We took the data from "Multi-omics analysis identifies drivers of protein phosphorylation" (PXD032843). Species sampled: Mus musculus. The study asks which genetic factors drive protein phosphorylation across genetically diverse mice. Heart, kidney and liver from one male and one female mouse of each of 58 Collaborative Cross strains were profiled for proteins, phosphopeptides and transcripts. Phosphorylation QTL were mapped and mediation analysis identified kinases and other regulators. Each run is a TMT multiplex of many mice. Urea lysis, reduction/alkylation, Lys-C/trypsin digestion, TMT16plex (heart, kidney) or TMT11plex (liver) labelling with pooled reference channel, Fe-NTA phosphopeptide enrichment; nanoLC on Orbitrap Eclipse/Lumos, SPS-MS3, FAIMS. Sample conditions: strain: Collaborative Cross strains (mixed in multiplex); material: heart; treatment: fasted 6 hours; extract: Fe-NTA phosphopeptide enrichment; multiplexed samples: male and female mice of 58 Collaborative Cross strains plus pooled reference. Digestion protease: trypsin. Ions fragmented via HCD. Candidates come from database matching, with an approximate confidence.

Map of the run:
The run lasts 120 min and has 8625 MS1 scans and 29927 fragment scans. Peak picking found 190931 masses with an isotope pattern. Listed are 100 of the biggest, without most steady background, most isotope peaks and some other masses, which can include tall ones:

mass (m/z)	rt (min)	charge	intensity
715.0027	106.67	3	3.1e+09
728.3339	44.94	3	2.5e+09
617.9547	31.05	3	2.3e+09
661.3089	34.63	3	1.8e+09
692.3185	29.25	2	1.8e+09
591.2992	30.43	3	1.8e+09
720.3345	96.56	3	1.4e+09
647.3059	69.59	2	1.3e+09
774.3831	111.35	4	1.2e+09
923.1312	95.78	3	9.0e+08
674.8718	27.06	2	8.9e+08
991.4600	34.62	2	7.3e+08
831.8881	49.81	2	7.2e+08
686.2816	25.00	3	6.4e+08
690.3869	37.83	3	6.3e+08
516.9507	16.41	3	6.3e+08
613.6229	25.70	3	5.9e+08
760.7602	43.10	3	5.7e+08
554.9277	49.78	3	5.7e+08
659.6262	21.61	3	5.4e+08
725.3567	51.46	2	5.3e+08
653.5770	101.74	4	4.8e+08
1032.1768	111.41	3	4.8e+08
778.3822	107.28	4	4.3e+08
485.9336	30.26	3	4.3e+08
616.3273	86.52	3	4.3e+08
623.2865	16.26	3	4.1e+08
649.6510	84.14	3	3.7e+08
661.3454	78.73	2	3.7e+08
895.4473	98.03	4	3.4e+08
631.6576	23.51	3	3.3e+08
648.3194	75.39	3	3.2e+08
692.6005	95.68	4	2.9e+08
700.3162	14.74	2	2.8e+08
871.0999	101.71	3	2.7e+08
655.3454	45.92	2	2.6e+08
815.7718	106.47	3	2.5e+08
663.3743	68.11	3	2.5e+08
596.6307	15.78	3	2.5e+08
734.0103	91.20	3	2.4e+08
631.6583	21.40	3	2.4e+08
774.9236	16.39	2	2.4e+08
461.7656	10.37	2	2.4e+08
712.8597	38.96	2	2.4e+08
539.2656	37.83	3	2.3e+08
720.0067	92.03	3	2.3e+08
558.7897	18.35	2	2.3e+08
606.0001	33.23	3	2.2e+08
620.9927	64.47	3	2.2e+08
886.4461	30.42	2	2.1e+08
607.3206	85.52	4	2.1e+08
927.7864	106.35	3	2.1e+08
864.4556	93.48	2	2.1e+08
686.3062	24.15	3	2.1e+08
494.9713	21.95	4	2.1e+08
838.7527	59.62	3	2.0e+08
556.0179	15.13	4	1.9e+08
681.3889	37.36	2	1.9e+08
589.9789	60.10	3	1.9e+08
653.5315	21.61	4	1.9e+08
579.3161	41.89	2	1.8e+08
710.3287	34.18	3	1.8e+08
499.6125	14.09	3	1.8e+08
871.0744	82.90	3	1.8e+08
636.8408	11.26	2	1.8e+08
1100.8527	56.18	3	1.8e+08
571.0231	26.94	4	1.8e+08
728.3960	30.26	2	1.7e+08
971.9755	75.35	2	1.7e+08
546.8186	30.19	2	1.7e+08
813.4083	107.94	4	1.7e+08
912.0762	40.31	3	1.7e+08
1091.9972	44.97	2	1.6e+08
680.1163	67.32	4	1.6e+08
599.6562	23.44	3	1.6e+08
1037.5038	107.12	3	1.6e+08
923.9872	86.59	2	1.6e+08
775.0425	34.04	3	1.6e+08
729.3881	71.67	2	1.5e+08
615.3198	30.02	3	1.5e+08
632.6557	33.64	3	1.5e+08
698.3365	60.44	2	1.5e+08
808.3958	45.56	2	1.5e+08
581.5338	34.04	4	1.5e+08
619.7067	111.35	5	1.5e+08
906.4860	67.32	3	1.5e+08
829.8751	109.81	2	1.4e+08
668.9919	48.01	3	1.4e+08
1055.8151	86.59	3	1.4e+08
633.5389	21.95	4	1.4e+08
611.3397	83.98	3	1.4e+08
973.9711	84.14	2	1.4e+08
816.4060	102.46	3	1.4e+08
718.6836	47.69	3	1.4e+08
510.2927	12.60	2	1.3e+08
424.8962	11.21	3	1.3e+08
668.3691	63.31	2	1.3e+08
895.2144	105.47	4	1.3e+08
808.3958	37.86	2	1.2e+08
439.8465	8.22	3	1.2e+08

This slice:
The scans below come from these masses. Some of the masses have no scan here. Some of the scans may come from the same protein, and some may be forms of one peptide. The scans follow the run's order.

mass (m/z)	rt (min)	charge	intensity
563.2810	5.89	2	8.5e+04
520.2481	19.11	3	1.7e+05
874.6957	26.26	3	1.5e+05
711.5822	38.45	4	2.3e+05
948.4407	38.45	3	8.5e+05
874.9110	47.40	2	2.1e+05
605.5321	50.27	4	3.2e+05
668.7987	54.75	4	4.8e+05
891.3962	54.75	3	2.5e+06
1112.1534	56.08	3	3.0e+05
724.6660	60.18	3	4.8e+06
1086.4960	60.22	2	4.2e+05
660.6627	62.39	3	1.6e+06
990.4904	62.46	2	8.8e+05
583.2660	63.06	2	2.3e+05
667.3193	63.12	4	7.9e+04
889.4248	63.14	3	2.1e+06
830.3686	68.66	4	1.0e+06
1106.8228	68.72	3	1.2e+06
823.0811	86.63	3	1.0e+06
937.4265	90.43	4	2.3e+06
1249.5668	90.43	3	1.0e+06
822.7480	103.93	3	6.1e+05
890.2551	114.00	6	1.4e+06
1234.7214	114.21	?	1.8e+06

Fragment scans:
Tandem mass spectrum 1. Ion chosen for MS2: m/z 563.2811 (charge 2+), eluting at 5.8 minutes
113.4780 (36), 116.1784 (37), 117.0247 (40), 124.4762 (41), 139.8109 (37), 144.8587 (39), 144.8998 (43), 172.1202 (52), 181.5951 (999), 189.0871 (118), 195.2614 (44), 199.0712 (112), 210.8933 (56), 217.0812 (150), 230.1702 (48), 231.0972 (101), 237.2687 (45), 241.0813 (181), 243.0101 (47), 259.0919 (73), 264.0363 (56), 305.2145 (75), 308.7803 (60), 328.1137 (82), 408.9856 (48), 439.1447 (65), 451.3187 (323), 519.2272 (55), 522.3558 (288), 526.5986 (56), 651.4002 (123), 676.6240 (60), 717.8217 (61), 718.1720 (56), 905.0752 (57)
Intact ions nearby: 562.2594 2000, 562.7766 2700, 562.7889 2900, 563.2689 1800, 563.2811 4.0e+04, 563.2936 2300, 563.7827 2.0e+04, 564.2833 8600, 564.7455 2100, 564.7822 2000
Shortlist:
  [Acetyl]-ESESEAK[TMTpro], 70%
Source protein: Phosphatidate cytidylyltransferase 2 (Cds2, Q99L43) (or a close relative), if the peptide is right
Peak annotations: 231.10 (a2); 241.08 (b2-H2O); 259.09 (b2); 305.21 (intact tag); 451.32 (y1); 522.36 (y2); 651.40 (y3)

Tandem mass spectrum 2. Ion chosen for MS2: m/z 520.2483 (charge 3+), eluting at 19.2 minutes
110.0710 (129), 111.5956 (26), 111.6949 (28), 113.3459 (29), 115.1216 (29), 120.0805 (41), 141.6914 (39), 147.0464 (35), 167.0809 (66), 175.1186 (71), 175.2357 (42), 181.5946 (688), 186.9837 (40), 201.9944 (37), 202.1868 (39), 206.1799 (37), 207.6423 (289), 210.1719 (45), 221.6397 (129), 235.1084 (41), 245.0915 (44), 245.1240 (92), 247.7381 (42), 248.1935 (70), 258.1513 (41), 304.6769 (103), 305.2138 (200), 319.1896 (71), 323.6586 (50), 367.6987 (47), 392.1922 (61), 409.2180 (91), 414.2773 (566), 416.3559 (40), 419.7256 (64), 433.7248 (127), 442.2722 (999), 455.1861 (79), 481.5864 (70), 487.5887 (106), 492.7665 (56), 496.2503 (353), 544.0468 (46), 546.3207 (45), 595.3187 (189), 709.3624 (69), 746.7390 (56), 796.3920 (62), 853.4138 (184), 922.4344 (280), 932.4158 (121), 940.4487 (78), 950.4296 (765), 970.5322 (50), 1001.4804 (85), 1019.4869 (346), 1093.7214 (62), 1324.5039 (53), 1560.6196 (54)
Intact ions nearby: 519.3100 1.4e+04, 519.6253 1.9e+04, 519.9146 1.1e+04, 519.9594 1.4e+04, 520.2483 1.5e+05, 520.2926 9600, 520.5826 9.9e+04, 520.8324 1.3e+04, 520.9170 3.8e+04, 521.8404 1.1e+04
Shortlist:
  [TMTpro]-HPS[Phospho]GSNVSFSR, 99%
Source protein: Transmembrane protein 94 (Tmem94, Q7TSH8)
Peak annotations: 110.07 (imm H); 120.08 (imm F); 175.12 (y1); 221.64 (b1 2+); 235.11 (int SF); 245.12 (y2-NH3); 304.68 (b3-H3PO4 2+); 305.21 (intact tag); 392.19 (y3-NH3); 409.22 (y3); 414.28 (a1); 433.72 (b6-H3PO4 2+); 442.27 (b1); 487.59 (precursor-H3PO4 3+); 496.25 (y4); 595.32 (y5); 709.36 (y6); 796.39 (y7); 853.41 (y8); 922.43 (y9-H3PO4); 1019.49 (y10-H3PO4)

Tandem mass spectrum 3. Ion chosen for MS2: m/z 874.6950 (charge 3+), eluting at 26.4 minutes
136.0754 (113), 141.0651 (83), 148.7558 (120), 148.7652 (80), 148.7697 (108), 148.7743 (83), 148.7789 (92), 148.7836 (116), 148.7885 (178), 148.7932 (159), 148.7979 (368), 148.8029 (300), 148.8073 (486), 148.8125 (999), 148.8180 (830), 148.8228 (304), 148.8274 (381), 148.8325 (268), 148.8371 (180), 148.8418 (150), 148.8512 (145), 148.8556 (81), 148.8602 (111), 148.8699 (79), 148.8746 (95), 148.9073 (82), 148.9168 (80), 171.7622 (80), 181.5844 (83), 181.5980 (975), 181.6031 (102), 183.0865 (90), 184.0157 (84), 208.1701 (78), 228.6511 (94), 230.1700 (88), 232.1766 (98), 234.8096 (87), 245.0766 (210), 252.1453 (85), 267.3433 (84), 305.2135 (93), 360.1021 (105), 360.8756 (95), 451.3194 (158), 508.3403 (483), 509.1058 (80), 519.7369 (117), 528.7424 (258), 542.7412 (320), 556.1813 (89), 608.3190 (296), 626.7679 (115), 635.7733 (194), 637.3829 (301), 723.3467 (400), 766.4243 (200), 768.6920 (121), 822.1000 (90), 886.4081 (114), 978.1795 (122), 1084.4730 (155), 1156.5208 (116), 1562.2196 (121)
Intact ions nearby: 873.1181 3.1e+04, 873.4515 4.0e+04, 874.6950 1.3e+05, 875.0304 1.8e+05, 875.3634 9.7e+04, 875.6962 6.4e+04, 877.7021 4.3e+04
Shortlist:
  [TMTpro]-STDDYS[Phospho]EADEDDEEEGK[TMTpro], 99%
Source protein: Remodeling and spacing factor 1 (Rsf1, E9PWW9)
Peak annotations: 136.08 (imm Y); 305.21 (intact tag); 451.32 (y1); 508.34 (y2); 608.32 (b3); 637.38 (y3); 723.35 (b4); 766.42 (y4); 886.41 (b5); 1084.47 (b7-H3PO4)

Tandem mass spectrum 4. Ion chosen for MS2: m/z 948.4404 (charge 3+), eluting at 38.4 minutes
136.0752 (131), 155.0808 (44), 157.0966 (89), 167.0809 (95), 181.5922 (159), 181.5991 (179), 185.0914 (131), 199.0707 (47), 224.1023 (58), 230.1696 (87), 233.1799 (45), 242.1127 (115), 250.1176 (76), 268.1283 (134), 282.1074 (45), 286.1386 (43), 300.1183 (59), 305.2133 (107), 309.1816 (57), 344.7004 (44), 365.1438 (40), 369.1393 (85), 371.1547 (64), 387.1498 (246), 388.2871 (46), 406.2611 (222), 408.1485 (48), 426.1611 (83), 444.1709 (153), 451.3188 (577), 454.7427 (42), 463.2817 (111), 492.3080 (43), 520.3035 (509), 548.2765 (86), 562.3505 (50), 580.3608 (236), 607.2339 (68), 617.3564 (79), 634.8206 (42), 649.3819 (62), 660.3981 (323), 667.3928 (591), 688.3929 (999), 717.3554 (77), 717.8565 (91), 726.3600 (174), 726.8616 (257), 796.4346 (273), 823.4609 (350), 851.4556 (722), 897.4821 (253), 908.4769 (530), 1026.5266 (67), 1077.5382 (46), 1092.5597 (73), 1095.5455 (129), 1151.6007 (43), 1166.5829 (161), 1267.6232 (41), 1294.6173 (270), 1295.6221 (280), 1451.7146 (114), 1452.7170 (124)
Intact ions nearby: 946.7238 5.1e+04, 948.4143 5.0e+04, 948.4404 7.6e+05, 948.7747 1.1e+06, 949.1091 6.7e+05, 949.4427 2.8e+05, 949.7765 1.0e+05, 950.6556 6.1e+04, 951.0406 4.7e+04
Shortlist:
  [TMTpro]-TGGPAYGPSSDPSTAS[Phospho]ETESEK[TMTpro], 99%
Source protein: FMR1 autosomal homolog 2 (Fxr2, A0A991EKZ2)
Peak annotations: 136.08 (imm Y); 155.08 (int GP); 157.10 (int PS-CO); 167.08 (int PS-H2O); 185.09 (int PS); 224.10 (int GPS-H2O); 242.11 (int GPS); 268.13 (int PST-H2O); 282.11 (int SDP-H2O); 286.14 (int PST); 300.12 (int SDP); 305.21 (intact tag); 387.15 (int PSSD); 406.26 (b1); 451.32 (y1); 463.28 (b2); 492.31 (a3); 520.30 (b3); 548.28 (y7-H3PO4 2+); 562.35 (y2-H2O); 580.36 (y2); 617.36 (b4); 649.38 (y3-H2O); 660.40 (a5); 667.39 (y3); 688.39 (b5); 726.36 (y11-H3PO4 2+); 726.86 (y11-H3PO4 2+ M+1); 796.43 (y4); 823.46 (a6); 851.46 (b6); 897.48 (y5); 908.48 (b7); 1026.53 (y6); 1092.56 (b9); 1095.55 (y7-H3PO4); 1166.58 (y8-H3PO4); 1267.62 (y9-H3PO4); 1294.62 (b11); 1295.62 (b11 M+1); 1451.71 (y11-H3PO4); 1452.72 (y11-H3PO4 M+1)

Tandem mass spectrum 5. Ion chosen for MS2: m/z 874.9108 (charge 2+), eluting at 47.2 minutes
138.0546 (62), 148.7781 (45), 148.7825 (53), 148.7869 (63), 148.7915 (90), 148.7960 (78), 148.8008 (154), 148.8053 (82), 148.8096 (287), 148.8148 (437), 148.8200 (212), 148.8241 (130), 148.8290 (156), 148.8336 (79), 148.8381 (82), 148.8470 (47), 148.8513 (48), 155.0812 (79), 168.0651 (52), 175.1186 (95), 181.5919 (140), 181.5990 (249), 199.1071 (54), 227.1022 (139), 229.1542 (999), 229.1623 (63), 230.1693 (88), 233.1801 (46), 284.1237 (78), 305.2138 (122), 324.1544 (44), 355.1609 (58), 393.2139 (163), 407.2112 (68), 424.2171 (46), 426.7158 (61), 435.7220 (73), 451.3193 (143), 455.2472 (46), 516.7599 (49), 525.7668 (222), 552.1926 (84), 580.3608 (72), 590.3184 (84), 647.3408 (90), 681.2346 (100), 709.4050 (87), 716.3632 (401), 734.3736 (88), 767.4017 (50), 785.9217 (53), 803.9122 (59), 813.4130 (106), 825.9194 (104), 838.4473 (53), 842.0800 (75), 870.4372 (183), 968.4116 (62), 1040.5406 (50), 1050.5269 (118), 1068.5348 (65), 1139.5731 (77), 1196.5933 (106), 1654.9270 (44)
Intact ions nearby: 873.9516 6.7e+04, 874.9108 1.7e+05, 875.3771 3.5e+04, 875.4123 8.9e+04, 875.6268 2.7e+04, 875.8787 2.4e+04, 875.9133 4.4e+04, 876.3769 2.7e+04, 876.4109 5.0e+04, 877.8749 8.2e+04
Shortlist:
  [TMTpro]-GGGGGGS[Phospho]PGPTAGPEPL, 99%
Source protein: Striatin-4 (Strn4, P58404)
Peak annotations: 229.15 (y2); 284.12 (int GPE); 305.21 (intact tag); 324.15 (int PEP); 355.16 (int AGPE); 424.22 (int PGPTA); 455.25 (y4); 590.32 (b5); 647.34 (b6); 716.36 (b7-H3PO4); 813.41 (b8-H3PO4); 825.92 (precursor-H3PO4 2+); 870.44 (b9-H3PO4); 968.41 (b9); 1068.53 (b11-H3PO4); 1139.57 (b12-H3PO4); 1196.59 (b13-H3PO4)

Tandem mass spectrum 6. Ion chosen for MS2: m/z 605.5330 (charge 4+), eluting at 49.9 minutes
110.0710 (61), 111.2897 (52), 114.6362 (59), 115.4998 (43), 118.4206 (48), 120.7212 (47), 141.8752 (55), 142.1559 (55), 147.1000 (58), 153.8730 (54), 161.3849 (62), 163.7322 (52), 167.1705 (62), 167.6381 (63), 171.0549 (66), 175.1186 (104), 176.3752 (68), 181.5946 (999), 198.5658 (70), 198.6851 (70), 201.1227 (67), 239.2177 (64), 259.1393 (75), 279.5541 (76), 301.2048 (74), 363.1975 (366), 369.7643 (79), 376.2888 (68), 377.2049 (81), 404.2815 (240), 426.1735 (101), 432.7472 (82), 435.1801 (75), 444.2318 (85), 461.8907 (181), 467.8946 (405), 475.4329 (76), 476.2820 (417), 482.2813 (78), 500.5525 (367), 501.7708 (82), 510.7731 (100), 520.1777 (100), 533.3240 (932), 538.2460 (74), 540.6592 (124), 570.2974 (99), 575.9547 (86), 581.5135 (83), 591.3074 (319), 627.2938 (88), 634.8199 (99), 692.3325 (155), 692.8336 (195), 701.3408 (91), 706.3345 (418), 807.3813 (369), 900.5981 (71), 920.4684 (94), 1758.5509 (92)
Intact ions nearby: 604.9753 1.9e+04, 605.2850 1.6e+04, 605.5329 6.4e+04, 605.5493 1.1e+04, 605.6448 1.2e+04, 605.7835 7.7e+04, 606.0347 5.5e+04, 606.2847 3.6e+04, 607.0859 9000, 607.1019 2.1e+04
Shortlist:
  [TMTpro]-VEPPHS[Phospho]SHEDLTDDLSTR, 55%
  [TMTpro]-VEPPHSS[Phospho]HEDLTDDLSTR, 45%
Source protein: Transmembrane protein 94 (Tmem94, Q7TSH8)
Peak annotations, taking the likeliest candidate: 110.07 (imm H); 175.12 (y1); 201.12 (int LS); 259.14 (y2-NH3); 363.20 (y3); 376.29 (a1); 404.28 (b1); 432.75 (b5 2+); 476.28 (y4); 500.55 (b10 3+); 510.77 (b7-H3PO4 2+); 533.32 (b2); 538.25 (b11 3+); 591.31 (y5); 701.34 (b10-H3PO4 2+); 706.33 (y6); 807.38 (y7); 920.47 (y8)

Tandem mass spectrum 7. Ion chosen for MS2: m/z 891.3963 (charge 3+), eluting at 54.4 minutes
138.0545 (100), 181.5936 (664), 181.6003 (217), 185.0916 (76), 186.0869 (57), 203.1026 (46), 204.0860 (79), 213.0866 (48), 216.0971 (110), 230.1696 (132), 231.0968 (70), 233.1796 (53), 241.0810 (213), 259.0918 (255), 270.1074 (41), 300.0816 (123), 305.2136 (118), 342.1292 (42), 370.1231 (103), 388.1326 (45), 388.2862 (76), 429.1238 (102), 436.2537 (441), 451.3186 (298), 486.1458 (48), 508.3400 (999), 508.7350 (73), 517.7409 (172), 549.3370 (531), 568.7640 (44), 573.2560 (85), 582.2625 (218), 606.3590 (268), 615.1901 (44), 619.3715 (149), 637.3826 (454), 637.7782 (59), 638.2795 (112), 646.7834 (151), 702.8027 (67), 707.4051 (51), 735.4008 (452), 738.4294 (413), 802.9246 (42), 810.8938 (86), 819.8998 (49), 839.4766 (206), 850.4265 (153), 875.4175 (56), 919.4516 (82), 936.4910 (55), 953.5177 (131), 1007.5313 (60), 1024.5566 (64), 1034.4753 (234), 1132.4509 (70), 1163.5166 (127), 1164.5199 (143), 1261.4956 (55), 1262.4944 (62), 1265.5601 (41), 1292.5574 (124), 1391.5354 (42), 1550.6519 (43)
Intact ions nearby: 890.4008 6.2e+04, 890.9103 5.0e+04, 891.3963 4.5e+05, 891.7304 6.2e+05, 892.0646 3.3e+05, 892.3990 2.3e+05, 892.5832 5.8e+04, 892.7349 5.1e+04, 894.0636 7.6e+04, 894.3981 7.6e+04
Shortlist:
  [TMTpro]-MLGEDS[Phospho]DEEEEANTTEGK[TMTpro], 99%
Source protein: Solute carrier family 4 (anion exchanger), member 1, adaptor protein (Slc4a1ap, E9PX68)
Peak annotations: 185.09 (int TT-H2O); 186.09 (int AN); 203.10 (int TT); 213.09 (int TE-H2O); 216.10 (int NT); 231.10 (int TE); 241.08 (int EE-H2O); 259.09 (int EE); 305.21 (intact tag); 370.12 (int EEE-H2O); 388.13 (int EEE); 436.25 (b1); 451.32 (y1); 508.34 (y2); 549.34 (b2); 606.36 (b3); 619.37 (y3-H2O); 637.38 (y3); 707.41 (a4); 735.40 (b4); 738.43 (y4); 839.48 (y5); 850.43 (b5); 919.45 (b6-H3PO4); 936.49 (y6-NH3); 953.52 (y6); 1007.53 (y7-NH3); 1024.56 (y7); 1034.48 (b7-H3PO4); 1132.45 (b7); 1163.52 (b8-H3PO4); 1164.52 (b8-H3PO4 M+1); 1261.50 (b8); 1262.49 (b8 M+1); 1292.56 (b9-H3PO4); 1550.65 (b11-H3PO4)

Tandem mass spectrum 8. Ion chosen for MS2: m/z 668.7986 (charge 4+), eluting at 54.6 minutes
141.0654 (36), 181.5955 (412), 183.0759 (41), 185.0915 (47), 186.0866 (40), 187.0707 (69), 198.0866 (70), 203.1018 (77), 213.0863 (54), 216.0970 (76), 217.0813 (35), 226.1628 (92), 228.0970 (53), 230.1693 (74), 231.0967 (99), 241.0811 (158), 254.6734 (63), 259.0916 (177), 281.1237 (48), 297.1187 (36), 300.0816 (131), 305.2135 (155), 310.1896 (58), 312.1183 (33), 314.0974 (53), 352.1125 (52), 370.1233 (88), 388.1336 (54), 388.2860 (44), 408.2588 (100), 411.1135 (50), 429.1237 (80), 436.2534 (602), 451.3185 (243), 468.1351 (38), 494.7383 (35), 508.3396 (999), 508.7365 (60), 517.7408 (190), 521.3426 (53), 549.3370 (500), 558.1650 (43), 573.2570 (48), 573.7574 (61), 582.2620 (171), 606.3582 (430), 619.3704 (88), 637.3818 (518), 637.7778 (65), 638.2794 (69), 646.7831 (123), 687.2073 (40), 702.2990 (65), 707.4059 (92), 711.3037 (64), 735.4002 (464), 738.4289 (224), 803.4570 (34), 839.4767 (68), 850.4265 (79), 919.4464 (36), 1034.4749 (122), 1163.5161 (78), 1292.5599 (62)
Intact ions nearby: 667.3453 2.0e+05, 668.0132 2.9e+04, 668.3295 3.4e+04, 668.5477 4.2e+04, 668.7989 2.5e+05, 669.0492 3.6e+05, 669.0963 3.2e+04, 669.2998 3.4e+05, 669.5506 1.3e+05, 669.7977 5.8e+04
The same neutral mass as scan 7, in a different charge state and at about the same time. The peaks in common include scan 7's b3, b4, b5, y1, y2, y3, y4 and y5.
Shortlist:
  [TMTpro]-MLGEDS[Phospho]DEEEEANTTEGK[TMTpro], 99%
Source protein: Solute carrier family 4 (anion exchanger), member 1, adaptor protein (Slc4a1ap, E9PX68)
Peak annotations: 185.09 (int TT-H2O); 186.09 (int AN); 187.07 (int GE); 198.09 (int NT-H2O); 203.10 (int TT); 213.09 (int TE-H2O); 216.10 (int NT); 226.16 (y1 2+); 231.10 (int TE); 241.08 (int EE-H2O); 254.67 (y2 2+); 259.09 (int EE); 305.21 (intact tag); 310.19 (y3-H2O 2+); 370.12 (int EEE-H2O); 388.13 (int EEE); 408.26 (a1); 436.25 (b1); 451.32 (y1); 508.34 (y2); 521.34 (a2); 549.34 (b2); 606.36 (b3); 619.37 (y3-H2O); 637.38 (y3); 707.41 (a4); 735.40 (b4); 738.43 (y4); 839.48 (y5); 850.43 (b5); 919.45 (b6-H3PO4); 1034.47 (b7-H3PO4); 1163.52 (b8-H3PO4); 1292.56 (b9-H3PO4)

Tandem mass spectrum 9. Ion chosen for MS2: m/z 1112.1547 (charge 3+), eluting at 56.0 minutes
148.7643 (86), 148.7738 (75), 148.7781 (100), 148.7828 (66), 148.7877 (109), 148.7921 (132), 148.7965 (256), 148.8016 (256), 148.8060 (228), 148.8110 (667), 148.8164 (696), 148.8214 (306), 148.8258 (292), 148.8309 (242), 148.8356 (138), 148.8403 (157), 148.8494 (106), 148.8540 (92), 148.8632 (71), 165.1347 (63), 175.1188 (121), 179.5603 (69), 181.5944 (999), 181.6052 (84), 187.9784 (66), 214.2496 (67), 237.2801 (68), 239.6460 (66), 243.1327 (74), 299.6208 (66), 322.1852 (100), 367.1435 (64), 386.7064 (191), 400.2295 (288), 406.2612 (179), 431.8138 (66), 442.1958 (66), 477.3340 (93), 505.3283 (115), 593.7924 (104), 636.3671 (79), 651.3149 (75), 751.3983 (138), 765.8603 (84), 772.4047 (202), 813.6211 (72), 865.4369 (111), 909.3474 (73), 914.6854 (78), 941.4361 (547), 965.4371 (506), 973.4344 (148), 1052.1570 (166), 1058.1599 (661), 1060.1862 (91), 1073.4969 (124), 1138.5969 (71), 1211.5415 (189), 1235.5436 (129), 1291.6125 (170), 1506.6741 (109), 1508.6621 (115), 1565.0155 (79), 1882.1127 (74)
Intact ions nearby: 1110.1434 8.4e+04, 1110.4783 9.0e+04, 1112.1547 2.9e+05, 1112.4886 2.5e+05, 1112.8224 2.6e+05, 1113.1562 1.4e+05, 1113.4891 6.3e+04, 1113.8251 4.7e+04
Shortlist:
  [TMTpro]-TVMDGGLES[Phospho]DGPNM[Oxidation]TENGLEDESRPQR, 90%
Source protein: FMR1 autosomal homolog 2 (Fxr2, A0A991EKZ2)
Peak annotations: 175.12 (y1); 322.19 (y5 2+); 386.71 (y6 2+); 400.23 (y3); 406.26 (b1); 477.33 (a2); 505.33 (b2); 593.79 (y10 2+); 636.37 (b3); 751.40 (b4); 765.86 (y13 2+); 772.40 (y6); 865.44 (b6); 941.44 (y17-CH4SO 2+); 973.43 (y17 2+); 1291.61 (b10-H3PO4)

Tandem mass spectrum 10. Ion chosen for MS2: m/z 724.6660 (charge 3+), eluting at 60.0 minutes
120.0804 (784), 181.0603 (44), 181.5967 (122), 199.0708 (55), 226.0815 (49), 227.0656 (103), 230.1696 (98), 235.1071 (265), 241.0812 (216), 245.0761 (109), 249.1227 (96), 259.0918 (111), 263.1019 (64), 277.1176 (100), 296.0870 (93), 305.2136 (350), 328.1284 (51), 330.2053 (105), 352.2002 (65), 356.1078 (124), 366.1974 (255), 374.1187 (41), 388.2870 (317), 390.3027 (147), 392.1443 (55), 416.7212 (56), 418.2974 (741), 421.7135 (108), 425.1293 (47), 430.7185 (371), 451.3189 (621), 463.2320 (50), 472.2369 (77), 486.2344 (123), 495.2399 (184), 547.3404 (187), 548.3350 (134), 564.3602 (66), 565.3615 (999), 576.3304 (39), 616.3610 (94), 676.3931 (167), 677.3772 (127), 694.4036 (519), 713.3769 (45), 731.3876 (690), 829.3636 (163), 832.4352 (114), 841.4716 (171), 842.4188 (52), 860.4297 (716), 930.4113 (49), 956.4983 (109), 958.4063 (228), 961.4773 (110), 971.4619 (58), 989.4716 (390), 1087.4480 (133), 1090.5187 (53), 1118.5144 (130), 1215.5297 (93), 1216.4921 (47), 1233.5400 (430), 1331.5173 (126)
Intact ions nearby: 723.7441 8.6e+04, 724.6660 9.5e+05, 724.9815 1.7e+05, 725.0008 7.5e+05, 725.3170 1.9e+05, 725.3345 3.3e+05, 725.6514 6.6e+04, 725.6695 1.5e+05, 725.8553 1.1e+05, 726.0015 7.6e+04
Shortlist:
  [TMTpro]-IES[Phospho]DEEEDFENK[TMTpro], 99%
Source protein: Remodeling and spacing factor 1 (Rsf1, E9PWW9)
Peak annotations: 120.08 (imm F); 227.07 (int DE-H2O); 235.11 (int DF-CO); 241.08 (int EE-H2O); 245.08 (int DE); 249.12 (int FE-CO); 259.09 (int EE); 263.10 (int DF); 277.12 (int FE); 305.21 (intact tag); 356.11 (int DEE-H2O); 374.12 (int DEE); 390.30 (a1); 392.14 (int EDF); 418.30 (b1); 451.32 (y1); 547.34 (b2); 548.34 (y2-NH3); 565.36 (y2); 616.36 (b3-H3PO4); 676.39 (y3-H2O); 677.38 (y3-NH3); 694.40 (y3); 731.39 (b4-H3PO4); 829.36 (b4); 841.47 (y4); 860.43 (b5-H3PO4); 930.41 (a5); 956.50 (y5); 958.41 (b5); 989.47 (b6-H3PO4); 1087.45 (b6); 1118.51 (b7-H3PO4); 1216.49 (b7); 1233.54 (b8-H3PO4); 1331.52 (b8)

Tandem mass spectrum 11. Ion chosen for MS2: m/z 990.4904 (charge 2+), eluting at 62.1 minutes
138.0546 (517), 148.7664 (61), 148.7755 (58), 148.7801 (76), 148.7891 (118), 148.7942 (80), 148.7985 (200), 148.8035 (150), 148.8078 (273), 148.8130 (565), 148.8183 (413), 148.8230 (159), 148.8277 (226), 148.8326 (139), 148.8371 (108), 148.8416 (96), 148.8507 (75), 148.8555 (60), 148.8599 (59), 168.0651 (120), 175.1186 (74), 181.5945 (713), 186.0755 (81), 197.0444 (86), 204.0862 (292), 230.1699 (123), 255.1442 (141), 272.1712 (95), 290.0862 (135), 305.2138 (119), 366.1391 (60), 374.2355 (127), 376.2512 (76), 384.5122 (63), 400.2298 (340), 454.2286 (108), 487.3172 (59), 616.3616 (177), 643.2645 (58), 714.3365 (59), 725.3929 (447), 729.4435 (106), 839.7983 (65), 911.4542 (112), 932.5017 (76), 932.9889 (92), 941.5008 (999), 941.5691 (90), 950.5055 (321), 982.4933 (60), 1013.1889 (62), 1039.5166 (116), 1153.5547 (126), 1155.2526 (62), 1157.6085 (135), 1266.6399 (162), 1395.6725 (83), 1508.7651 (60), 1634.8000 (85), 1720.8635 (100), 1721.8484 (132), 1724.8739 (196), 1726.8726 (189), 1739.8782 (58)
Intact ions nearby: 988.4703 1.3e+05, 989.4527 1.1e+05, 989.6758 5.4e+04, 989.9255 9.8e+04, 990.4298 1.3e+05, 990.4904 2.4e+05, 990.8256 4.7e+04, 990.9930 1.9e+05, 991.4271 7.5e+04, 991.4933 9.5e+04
Shortlist:
  [TMTpro]-S[Phospho]LELNGAGEPVEGAPR, 99%
Source protein: Striatin-4 (Strn4, P58404)
Peak annotations: 175.12 (y1); 255.14 (y2-NH3); 272.17 (y2); 305.21 (intact tag); 400.23 (y4); 454.23 (int PVEGA); 487.32 (b2-H3PO4); 616.36 (b3-H3PO4); 714.34 (b3); 725.39 (y7); 729.44 (b4-H3PO4); 911.45 (y9); 941.50 (precursor-H3PO4 2+); 982.49 (y10); 1039.52 (y11); 1153.55 (y12); 1157.61 (b9-H3PO4); 1266.64 (y13); 1395.67 (y14); 1508.77 (y15)

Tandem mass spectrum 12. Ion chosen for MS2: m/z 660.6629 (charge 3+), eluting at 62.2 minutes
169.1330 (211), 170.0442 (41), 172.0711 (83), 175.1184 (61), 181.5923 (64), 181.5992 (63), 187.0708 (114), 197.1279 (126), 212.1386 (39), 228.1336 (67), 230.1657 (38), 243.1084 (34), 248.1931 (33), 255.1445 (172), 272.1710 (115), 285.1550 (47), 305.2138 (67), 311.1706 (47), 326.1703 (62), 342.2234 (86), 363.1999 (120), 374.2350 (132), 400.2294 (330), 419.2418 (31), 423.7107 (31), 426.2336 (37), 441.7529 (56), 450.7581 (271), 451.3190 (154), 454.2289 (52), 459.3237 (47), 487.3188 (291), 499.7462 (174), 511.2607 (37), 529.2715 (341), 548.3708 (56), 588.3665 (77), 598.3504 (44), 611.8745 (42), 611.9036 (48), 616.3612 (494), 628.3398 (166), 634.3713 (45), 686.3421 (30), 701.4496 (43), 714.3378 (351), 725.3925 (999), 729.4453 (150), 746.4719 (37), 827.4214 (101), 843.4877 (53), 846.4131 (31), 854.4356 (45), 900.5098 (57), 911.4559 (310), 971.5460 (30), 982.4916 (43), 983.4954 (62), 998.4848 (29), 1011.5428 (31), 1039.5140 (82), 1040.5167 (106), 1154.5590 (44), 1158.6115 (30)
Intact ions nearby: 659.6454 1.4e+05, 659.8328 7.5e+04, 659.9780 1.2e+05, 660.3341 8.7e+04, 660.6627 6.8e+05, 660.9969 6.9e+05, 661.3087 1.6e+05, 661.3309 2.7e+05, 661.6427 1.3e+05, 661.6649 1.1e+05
Same neutral mass as scan 11, in a different charge state and at about the same time. The peaks in common include scan 11's b3, y1, y2, y4, y7, y9, y10 and y11.
Shortlist:
  [TMTpro]-S[Phospho]LELNGAGEPVEGAPR, 99%
Source protein: Striatin-4 (Strn4, P58404)
Peak annotations: 169.13 (int PV-CO); 172.07 (int NG); 175.12 (y1); 187.07 (int GE); 197.13 (int PV); 228.13 (int LN); 243.11 (int NGA); 255.14 (y2-NH3); 272.17 (y2); 285.16 (int LNG); 305.21 (intact tag); 326.17 (int EPV); 363.20 (y7 2+); 400.23 (y4); 454.23 (int PVEGA); 487.32 (b2-H3PO4); 511.26 (y5-H2O); 529.27 (y5); 616.36 (b3-H3PO4); 628.34 (y6); 686.34 (a3); 714.34 (b3); 725.39 (y7); 729.45 (b4-H3PO4); 827.42 (b4); 843.49 (b5-H3PO4); 854.44 (y8); 900.51 (b6-H3PO4); 911.46 (y9); 971.55 (b7-H3PO4); 982.49 (y10); 998.48 (b6); 1039.51 (y11); 1040.52 (y11 M+1)

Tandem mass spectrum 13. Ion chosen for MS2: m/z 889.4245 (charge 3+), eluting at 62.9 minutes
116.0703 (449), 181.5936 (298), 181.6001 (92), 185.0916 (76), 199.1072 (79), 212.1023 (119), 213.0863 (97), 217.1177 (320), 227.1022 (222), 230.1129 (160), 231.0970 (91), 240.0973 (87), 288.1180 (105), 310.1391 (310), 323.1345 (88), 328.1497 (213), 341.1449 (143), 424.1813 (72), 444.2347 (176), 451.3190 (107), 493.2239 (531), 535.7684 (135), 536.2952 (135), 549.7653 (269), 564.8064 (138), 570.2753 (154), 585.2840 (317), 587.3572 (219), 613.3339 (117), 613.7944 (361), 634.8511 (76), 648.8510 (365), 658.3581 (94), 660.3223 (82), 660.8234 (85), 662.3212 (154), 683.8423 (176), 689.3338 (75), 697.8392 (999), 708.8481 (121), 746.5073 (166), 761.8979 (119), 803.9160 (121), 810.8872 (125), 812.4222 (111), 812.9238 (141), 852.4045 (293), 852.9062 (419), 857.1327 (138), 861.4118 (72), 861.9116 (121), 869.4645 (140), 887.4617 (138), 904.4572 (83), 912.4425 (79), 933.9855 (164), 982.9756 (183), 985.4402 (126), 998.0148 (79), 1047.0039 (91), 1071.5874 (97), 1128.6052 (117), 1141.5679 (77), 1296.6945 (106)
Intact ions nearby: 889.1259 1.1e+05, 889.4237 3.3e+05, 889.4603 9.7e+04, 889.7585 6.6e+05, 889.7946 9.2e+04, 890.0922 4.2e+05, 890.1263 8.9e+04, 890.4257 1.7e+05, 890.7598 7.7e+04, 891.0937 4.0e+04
Shortlist:
  [TMTpro]-RGS[Phospho]GQDLAGPAPETLEQTEGATP, 99%
Source protein: 3',5'-cyclic-AMP phosphodiesterase 7B (Pde7b, Q9QXQ1)
Peak annotations: 116.07 (y1); 199.11 (y2-H2O); 212.10 (int QT-H2O); 213.09 (int ET-H2O); 217.12 (y2); 227.10 (int PE); 230.11 (int QT); 231.10 (int ET); 288.12 (int TEG); 310.14 (int PET-H2O); 328.15 (int PET); 444.23 (b6-H3PO4 2+); 493.22 (b6 2+); 536.30 (b8-H3PO4 2+); 549.77 (b7 2+); 564.81 (b9-H3PO4 2+); 570.28 (int PETLE); 585.28 (b8 2+); 587.36 (b3-H3PO4); 613.33 (b10-H3PO4 2+); 613.79 (b9 2+); 648.85 (b11-H3PO4 2+); 662.32 (b10 2+); 697.84 (b11 2+); 761.90 (b13-H3PO4 2+); 810.89 (b13 2+); 812.42 (b14-H3PO4 2+); 812.92 (b14-H3PO4 2+ M+1); 852.40 (b5-H2O); 861.41 (b14 2+); 861.91 (b14 2+ M+1); 887.46 (b6-H3PO4); 985.44 (b6); 1071.59 (b8-H3PO4); 1128.61 (b9-H3PO4); 1296.69 (b11-H3PO4)

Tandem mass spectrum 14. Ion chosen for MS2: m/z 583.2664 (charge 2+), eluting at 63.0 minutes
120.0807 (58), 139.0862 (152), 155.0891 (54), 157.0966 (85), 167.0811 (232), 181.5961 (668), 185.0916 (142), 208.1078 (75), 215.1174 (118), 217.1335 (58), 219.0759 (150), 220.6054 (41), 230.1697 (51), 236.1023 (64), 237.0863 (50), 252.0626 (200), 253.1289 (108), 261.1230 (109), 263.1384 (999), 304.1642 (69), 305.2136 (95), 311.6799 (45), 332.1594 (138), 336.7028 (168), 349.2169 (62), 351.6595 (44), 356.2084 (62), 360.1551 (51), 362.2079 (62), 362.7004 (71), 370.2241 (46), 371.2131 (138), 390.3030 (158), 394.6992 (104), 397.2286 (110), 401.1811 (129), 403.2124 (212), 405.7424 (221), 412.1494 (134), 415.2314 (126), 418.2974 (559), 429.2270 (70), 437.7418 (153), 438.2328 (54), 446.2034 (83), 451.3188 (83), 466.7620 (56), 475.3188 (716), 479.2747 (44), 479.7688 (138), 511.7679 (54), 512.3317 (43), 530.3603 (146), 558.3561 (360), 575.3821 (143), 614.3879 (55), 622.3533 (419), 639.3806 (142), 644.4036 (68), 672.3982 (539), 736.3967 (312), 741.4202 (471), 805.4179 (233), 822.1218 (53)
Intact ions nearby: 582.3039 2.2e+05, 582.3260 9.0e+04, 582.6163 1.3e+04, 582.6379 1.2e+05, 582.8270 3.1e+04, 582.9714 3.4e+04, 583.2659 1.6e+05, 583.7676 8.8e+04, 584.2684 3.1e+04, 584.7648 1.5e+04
Shortlist:
  [TMTpro]-LGM[Oxidation]NS[Phospho]PF, 99%
Source protein: Transmembrane protein 94 (Tmem94, Q7TSH8)
Peak annotations: 120.08 (imm F); 263.14 (y2); 305.21 (intact tag); 332.16 (y3-H3PO4); 390.30 (a1); 418.30 (b1); 446.20 (y4-H3PO4); 475.32 (b2); 558.36 (b3-CH4SO); 622.35 (b3); 672.40 (b4-CH4SO); 736.40 (b4); 805.42 (b5-H3PO4)

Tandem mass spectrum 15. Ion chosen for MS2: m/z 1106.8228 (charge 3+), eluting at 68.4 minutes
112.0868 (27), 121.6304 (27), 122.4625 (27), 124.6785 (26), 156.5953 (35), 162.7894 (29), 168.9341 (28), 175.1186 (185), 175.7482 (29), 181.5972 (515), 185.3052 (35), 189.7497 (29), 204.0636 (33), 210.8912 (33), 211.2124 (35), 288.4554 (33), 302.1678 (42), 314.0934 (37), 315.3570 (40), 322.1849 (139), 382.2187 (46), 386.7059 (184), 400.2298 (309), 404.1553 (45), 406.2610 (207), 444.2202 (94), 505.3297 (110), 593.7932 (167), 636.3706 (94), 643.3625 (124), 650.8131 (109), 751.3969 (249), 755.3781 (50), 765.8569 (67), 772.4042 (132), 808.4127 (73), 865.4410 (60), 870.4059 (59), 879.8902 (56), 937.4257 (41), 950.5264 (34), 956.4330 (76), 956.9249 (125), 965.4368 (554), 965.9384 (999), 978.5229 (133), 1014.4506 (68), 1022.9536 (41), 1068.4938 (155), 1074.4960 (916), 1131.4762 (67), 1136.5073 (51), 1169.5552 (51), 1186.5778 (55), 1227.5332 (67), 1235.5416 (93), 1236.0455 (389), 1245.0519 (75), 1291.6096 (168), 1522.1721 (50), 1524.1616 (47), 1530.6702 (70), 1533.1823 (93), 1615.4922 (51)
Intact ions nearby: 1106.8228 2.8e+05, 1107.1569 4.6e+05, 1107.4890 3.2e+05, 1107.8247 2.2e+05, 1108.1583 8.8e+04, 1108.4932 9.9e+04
Against scan 9, the neutral mass is about 16.00 Da lighter. The peaks in common include that scan's b6, y1, y3, y5 2+, y6, y6 2+, y10 2+ and y13 2+. Moved by the same mass, divided by the ion's charge: scan 9's y17 2+ to 965.44.
Shortlist:
  [TMTpro]-TVMDGGLES[Phospho]DGPNMTENGLEDESRPQR, 99%
Source protein: FMR1 autosomal homolog 2 (Fxr2, A0A991EKZ2)
Peak annotations: 112.09 (imm R-NH3); 175.12 (y1); 322.18 (y5 2+); 382.22 (y3-H2O); 386.71 (y6 2+); 400.23 (y3); 406.26 (b1); 444.22 (y7 2+); 505.33 (b2); 593.79 (y10 2+); 636.37 (b3); 643.36 (y5); 650.81 (y11 2+); 751.40 (b4); 755.38 (y6-NH3); 765.86 (y13 2+); 772.40 (y6); 808.41 (b5); 865.44 (b6); 870.41 (y7-NH3); 879.89 (y15-NH3 2+); 950.53 (a7); 956.43 (y17-H2O 2+); 956.92 (y17-NH3 2+); 965.44 (y17 2+); 965.94 (y17 2+ M+1); 978.52 (b7); 1022.95 (y18 2+); 1169.56 (y10-NH3); 1186.58 (y10); 1235.54 (y23-H3PO4 2+); 1291.61 (b10-H3PO4)

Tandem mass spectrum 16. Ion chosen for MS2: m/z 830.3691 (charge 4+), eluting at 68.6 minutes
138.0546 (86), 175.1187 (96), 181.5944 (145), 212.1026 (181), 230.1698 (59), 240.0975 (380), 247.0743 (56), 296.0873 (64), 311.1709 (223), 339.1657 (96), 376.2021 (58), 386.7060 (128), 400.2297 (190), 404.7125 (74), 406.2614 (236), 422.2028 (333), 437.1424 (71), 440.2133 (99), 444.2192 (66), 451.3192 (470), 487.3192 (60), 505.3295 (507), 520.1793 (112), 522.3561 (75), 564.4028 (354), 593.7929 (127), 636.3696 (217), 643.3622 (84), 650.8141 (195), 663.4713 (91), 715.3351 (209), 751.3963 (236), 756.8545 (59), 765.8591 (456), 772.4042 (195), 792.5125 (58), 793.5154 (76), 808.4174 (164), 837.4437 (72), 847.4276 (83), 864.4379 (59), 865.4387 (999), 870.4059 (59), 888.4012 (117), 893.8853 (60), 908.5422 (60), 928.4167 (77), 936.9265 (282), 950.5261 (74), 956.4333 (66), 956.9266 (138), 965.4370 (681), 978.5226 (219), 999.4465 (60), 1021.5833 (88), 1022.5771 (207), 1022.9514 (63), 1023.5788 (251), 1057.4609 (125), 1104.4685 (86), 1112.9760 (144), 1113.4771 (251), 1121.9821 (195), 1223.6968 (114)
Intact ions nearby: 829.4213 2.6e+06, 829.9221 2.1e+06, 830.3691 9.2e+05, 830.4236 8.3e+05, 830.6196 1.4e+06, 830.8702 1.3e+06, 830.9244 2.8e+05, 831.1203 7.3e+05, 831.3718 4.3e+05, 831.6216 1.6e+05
Same neutral mass as scan 15, at another charge and at about the same time. The peaks in common include that scan's y6, y6 2+, y7 2+, y10 2+, y11 2+, y13 2+, y17 2+ and y18 2+.
Shortlist:
  [TMTpro]-TVMDGGLES[Phospho]DGPNMTENGLEDESRPQR, 99%
Source protein: FMR1 autosomal homolog 2 (Fxr2, A0A991EKZ2)
Peak annotations: 175.12 (y1); 212.10 (int PN); 247.07 (int MD); 386.71 (y6 2+); 400.23 (y3); 406.26 (b1); 444.22 (y7 2+); 487.32 (b2-H2O); 505.33 (b2); 593.79 (y10 2+); 636.37 (b3); 643.36 (y5); 650.81 (y11 2+); 715.34 (y12 2+); 751.40 (b4); 756.85 (y13-H2O 2+); 765.86 (y13 2+); 772.40 (y6); 808.42 (b5); 837.44 (a6); 847.43 (b6-H2O); 865.44 (b6); 870.41 (y7-NH3); 888.40 (y15 2+); 928.42 (y16-NH3 2+); 936.93 (y16 2+); 950.53 (a7); 956.43 (y17-H2O 2+); 956.93 (y17-NH3 2+); 965.44 (y17 2+); 978.52 (b7); 999.45 (y8-NH3); 1022.95 (y18 2+); 1057.46 (y19-H3PO4 2+); 1121.98 (y20-H3PO4 2+)

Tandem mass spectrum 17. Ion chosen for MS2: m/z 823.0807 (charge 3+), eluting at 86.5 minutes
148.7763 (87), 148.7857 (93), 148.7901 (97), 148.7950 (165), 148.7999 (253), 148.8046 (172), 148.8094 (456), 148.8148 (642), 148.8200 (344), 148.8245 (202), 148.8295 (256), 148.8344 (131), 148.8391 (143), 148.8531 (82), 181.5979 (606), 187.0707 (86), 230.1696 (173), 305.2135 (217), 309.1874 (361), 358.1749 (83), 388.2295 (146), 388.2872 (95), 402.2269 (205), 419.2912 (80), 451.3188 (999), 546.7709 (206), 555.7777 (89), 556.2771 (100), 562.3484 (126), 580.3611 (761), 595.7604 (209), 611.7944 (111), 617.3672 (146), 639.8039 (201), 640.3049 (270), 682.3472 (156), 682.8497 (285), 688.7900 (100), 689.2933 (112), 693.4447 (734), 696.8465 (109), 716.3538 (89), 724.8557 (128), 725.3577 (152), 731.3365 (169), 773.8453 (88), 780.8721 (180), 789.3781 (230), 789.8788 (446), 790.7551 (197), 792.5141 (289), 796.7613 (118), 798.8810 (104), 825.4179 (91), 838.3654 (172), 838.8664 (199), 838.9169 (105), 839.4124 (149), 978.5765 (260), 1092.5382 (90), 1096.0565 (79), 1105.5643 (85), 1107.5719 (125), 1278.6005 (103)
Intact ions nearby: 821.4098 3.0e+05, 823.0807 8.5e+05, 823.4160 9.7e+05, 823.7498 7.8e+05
Shortlist:
  [TMTpro]-RSS[Phospho]WSSDEGIGEVLEK[TMTpro], 70%
  [TMTpro]-RS[Phospho]SWSSDEGIGEVLEK[TMTpro], 25%
Source protein: Transmembrane protein 94 (Tmem94, Q7TSH8)
Peak annotations, taking the likeliest candidate: 187.07 (int EG); 305.21 (intact tag); 309.19 (b3-H3PO4 2+); 358.17 (b3 2+); 402.23 (b4-H3PO4 2+); 451.32 (y1); 546.77 (b7-H3PO4 2+); 562.35 (y2-H2O); 580.36 (y2); 595.76 (b7 2+); 617.37 (b3-H3PO4); 639.80 (b9-H3PO4 2+); 640.30 (b9-H3PO4 2+ M+1); 688.79 (b9 2+); 689.29 (b9 2+ M+1); 693.44 (y3); 724.86 (b11-H3PO4 2+); 725.36 (b11-H3PO4 2+ M+1); 773.85 (b11 2+); 789.38 (b12-H3PO4 2+); 792.51 (y4); 838.37 (b12 2+); 838.87 (b12 2+ M+1); 838.92 (b13-H3PO4 2+); 839.41 (b13-H3PO4 2+ M+1); 978.58 (y6); 1092.54 (b7-H3PO4); 1278.60 (b9-H3PO4)

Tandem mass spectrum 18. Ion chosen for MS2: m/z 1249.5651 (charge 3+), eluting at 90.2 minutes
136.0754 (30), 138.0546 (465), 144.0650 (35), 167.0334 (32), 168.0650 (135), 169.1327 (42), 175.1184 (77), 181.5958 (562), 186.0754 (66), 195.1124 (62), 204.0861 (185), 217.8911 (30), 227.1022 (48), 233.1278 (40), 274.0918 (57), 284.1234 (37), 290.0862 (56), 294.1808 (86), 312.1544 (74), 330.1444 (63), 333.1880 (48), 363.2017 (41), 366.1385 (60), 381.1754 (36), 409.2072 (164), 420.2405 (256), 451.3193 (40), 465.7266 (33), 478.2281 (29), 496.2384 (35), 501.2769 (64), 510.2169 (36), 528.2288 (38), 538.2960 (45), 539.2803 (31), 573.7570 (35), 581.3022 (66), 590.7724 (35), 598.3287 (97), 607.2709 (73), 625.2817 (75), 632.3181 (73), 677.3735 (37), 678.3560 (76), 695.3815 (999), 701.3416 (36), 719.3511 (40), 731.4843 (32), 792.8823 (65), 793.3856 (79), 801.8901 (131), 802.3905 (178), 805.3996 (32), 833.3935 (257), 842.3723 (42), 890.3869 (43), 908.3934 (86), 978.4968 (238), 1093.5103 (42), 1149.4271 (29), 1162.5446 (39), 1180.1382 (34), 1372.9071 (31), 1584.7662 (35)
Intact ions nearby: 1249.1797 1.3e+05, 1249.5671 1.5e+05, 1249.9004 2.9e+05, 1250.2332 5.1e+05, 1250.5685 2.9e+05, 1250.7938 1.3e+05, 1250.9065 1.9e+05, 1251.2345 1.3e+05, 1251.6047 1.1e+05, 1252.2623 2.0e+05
Shortlist:
  [TMTpro]-DPDSNPYSLLDTSEPEPPVDS[Phospho]EPGEPPPASAR, 55%
  [TMTpro]-DPDSNPYSLLDTS[Phospho]EPEPPVDSEPGEPPPASAR, 20%
  [TMTpro]-DPDSNPYSLLDT[Phospho]SEPEPPVDSEPGEPPPASAR, 10%
  [TMTpro]-DPDSNPYS[Phospho]LLDTSEPEPPVDSEPGEPPPASAR, 5%
Source protein: FMR1 autosomal homolog 2 (Fxr2, A0A991EKZ2)
Peak annotations, taking the likeliest candidate: 136.08 (imm Y); 175.12 (y1); 195.11 (int PP); 227.10 (int EP); 284.12 (int EPG); 294.18 (int PPV); 312.15 (int PVD); 333.19 (y3); 363.20 (int PPPA); 381.18 (int PGEP); 409.21 (int PPVD); 420.24 (b1); 478.23 (int PGEPP); 501.28 (y5); 581.30 (y6-NH3); 598.33 (y6); 632.32 (b3); 677.37 (y7-H2O); 678.36 (y7-NH3); 695.38 (y7); 701.34 (b4-H2O); 719.35 (b4); 792.88 (y16-H3PO4 2+); 793.39 (y16-H3PO4 2+ M+1); 805.40 (a5); 833.39 (b5); 978.50 (y10); 1093.51 (b7); 1584.77 (y16-H3PO4)

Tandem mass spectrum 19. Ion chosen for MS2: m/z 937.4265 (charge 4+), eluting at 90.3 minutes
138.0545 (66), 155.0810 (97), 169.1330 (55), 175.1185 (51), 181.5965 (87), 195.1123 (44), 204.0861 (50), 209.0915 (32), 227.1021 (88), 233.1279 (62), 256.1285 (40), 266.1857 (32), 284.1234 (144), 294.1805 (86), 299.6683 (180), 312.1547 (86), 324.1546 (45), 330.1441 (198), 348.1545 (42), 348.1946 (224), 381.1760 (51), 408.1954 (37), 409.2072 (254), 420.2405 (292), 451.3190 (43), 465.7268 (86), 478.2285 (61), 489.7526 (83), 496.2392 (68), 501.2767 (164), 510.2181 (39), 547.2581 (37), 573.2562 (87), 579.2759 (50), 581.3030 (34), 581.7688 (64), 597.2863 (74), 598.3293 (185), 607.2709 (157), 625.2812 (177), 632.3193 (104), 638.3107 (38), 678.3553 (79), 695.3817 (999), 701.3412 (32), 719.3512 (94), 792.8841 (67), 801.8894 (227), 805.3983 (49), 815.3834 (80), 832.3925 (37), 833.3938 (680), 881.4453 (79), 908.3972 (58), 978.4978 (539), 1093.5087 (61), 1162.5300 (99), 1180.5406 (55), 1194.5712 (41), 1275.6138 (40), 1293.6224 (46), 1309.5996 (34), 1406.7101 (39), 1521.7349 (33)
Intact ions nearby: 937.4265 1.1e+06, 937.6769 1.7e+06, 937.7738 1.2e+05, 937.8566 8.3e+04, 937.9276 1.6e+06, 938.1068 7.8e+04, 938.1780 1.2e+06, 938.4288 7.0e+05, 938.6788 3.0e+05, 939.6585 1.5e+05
Shortlist:
  [TMTpro]-DPDSNPYSLLDTS[Phospho]EPEPPVDSEPGEPPPASAR, 65%
  [TMTpro]-DPDSNPYSLLDT[Phospho]SEPEPPVDSEPGEPPPASAR, 35%
Source protein: FMR1 autosomal homolog 2 (Fxr2, A0A991EKZ2)
Peak annotations, taking the likeliest candidate: 155.08 (int PG); 175.12 (y1); 195.11 (int PP); 209.09 (int EP-H2O); 227.10 (int EP); 256.13 (int PAS); 284.12 (int EPG); 294.18 (int PPV); 299.67 (y6 2+); 312.15 (int PVD); 324.15 (int PEP); 330.14 (int PYS-H2O); 348.15 (int PYS); 348.19 (y7 2+); 381.18 (int PGEP); 409.21 (int PPVD); 420.24 (b1); 478.23 (int PGEPP); 489.75 (y10 2+); 496.24 (int PPVDS); 501.28 (y5); 581.30 (y6-NH3); 598.33 (y6); 625.28 (int PPVDSE); 632.32 (b3); 678.36 (y7-NH3); 695.38 (y7); 701.34 (b4-H2O); 719.35 (b4); 792.88 (y16-H2O 2+); 801.89 (y16 2+); 805.40 (a5); 815.38 (b5-H2O); 833.39 (b5); 881.45 (y9); 978.50 (y10); 1093.51 (b7); 1162.53 (b8-H2O); 1180.54 (b8); 1194.57 (y12); 1275.61 (b9-H2O); 1293.62 (b9); 1309.60 (y13); 1406.71 (b10); 1521.73 (b11)

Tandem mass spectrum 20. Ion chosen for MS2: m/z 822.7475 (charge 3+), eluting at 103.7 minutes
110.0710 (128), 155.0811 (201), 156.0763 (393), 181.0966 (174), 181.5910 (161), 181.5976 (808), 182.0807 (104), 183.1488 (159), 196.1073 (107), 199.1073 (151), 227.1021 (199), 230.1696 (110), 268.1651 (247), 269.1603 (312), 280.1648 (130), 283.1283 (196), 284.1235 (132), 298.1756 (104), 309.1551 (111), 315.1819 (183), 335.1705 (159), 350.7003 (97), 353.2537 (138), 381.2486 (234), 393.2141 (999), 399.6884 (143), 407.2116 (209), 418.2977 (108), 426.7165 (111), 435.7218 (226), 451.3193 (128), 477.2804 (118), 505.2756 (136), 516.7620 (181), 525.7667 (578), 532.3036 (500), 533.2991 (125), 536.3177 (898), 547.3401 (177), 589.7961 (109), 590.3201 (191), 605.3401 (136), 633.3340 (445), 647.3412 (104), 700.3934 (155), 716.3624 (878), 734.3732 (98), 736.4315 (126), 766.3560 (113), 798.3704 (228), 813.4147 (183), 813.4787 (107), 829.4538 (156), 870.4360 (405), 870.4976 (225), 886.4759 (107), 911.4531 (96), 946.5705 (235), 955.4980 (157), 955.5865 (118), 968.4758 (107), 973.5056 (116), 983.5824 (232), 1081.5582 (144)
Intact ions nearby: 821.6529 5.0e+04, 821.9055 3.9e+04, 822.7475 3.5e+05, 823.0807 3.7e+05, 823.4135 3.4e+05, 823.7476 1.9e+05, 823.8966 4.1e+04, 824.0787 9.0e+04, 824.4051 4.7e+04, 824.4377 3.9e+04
Compared with scan 5, the neutral mass is about 717.41 Da heavier. Recurring here: that scan's b5 and b6. Shifted by that mass: scan 5's y2 to 946.57 (y9 here).
Shortlist:
  [TMTpro]-GGGGGGS[Phospho]PGPTAGPEPLSLPGILH, 90%
Source protein: Striatin-4 (Strn4, P58404)
Peak annotations: 110.07 (imm H); 156.08 (y1); 268.17 (int LPG); 269.16 (y2); 280.16 (int PLS-H2O); 284.12 (int GPE); 298.18 (int PLS); 381.25 (int LPGI); 533.30 (b4); 536.32 (y5); 590.32 (b5); 647.34 (b6); 716.36 (b7-H3PO4); 736.43 (y7); 813.41 (b8-H3PO4); 870.44 (b9-H3PO4); 946.57 (y9)

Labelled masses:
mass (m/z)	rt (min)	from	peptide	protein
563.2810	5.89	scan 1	[Acetyl]-ESESEAK[TMTpro] (uncertain)	Cds2 (or a close relative), if the peptide is right
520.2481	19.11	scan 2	[TMTpro]-HPS[Phospho]GSNVSFSR	Tmem94
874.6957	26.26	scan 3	[TMTpro]-STDDYS[Phospho]EADEDDEEEGK[TMTpro]	Rsf1
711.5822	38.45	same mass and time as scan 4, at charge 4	[TMTpro]-TGGPAYGPSSDPSTAS[Phospho]ETESEK[TMTpro]	Fxr2
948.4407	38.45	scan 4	[TMTpro]-TGGPAYGPSSDPSTAS[Phospho]ETESEK[TMTpro]	Fxr2
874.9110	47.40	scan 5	[TMTpro]-GGGGGGS[Phospho]PGPTAGPEPL	Strn4
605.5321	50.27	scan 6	[TMTpro]-VEPPHS[Phospho]SHEDLTDDLSTR (site uncertain)	Tmem94
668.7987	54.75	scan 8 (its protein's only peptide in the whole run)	[TMTpro]-MLGEDS[Phospho]DEEEEANTTEGK[TMTpro]	Slc4a1ap (rests on one peptide)
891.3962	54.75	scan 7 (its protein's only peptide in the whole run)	[TMTpro]-MLGEDS[Phospho]DEEEEANTTEGK[TMTpro]	Slc4a1ap (rests on one peptide)
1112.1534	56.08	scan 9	[TMTpro]-TVMDGGLES[Phospho]DGPNM[Oxidation]TENGLEDESRPQR	Fxr2
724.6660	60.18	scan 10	[TMTpro]-IES[Phospho]DEEEDFENK[TMTpro]	Rsf1
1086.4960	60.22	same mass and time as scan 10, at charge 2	[TMTpro]-IES[Phospho]DEEEDFENK[TMTpro]	Rsf1
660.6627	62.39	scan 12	[TMTpro]-S[Phospho]LELNGAGEPVEGAPR	Strn4
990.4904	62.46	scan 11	[TMTpro]-S[Phospho]LELNGAGEPVEGAPR	Strn4
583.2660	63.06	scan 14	[TMTpro]-LGM[Oxidation]NS[Phospho]PF	Tmem94
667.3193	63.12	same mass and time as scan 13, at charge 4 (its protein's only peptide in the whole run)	[TMTpro]-RGS[Phospho]GQDLAGPAPETLEQTEGATP	Pde7b (rests on one peptide)
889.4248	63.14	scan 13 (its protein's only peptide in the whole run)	[TMTpro]-RGS[Phospho]GQDLAGPAPETLEQTEGATP	Pde7b (rests on one peptide)
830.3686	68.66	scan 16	[TMTpro]-TVMDGGLES[Phospho]DGPNMTENGLEDESRPQR	Fxr2
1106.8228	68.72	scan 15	[TMTpro]-TVMDGGLES[Phospho]DGPNMTENGLEDESRPQR	Fxr2
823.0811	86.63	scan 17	[TMTpro]-RSS[Phospho]WSSDEGIGEVLEK[TMTpro] (site uncertain)	Tmem94
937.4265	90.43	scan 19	[TMTpro]-DPDSNPYSLLDTS[Phospho]EPEPPVDSEPGEPPPASAR (site uncertain)	Fxr2
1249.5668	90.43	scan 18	[TMTpro]-DPDSNPYSLLDTSEPEPPVDS[Phospho]EPGEPPPASAR (site uncertain)	Fxr2
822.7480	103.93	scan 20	[TMTpro]-GGGGGGS[Phospho]PGPTAGPEPLSLPGILH	Strn4
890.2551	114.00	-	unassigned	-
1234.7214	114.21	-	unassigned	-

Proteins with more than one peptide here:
- Scans 2, 6, 14 and 17: 4 peptides of Transmembrane protein 94 (Tmem94, Q7TSH8). These scans cover residues 439-456, 515-525, 800-815 and 1354-1360 of its 1360 residues.
- Scans 3 and 10: 2 peptides of Remodeling and spacing factor 1 (Rsf1, E9PWW9). These scans cover residues 1281-1297 and 1345-1356 of its 1441 residues.
- Scans 4, 9, 15, 16, 18 and 19: 3 peptides of FMR1 autosomal homolog 2 (Fxr2, A0A991EKZ2). These scans cover residues 515-536, 590-621 and 635-661 of its 749 residues.
- Scans 5, 11, 12 and 20: 3 peptides of Striatin-4 (Strn4, P58404). These scans cover residues 47-70 and 206-221 of its 760 residues.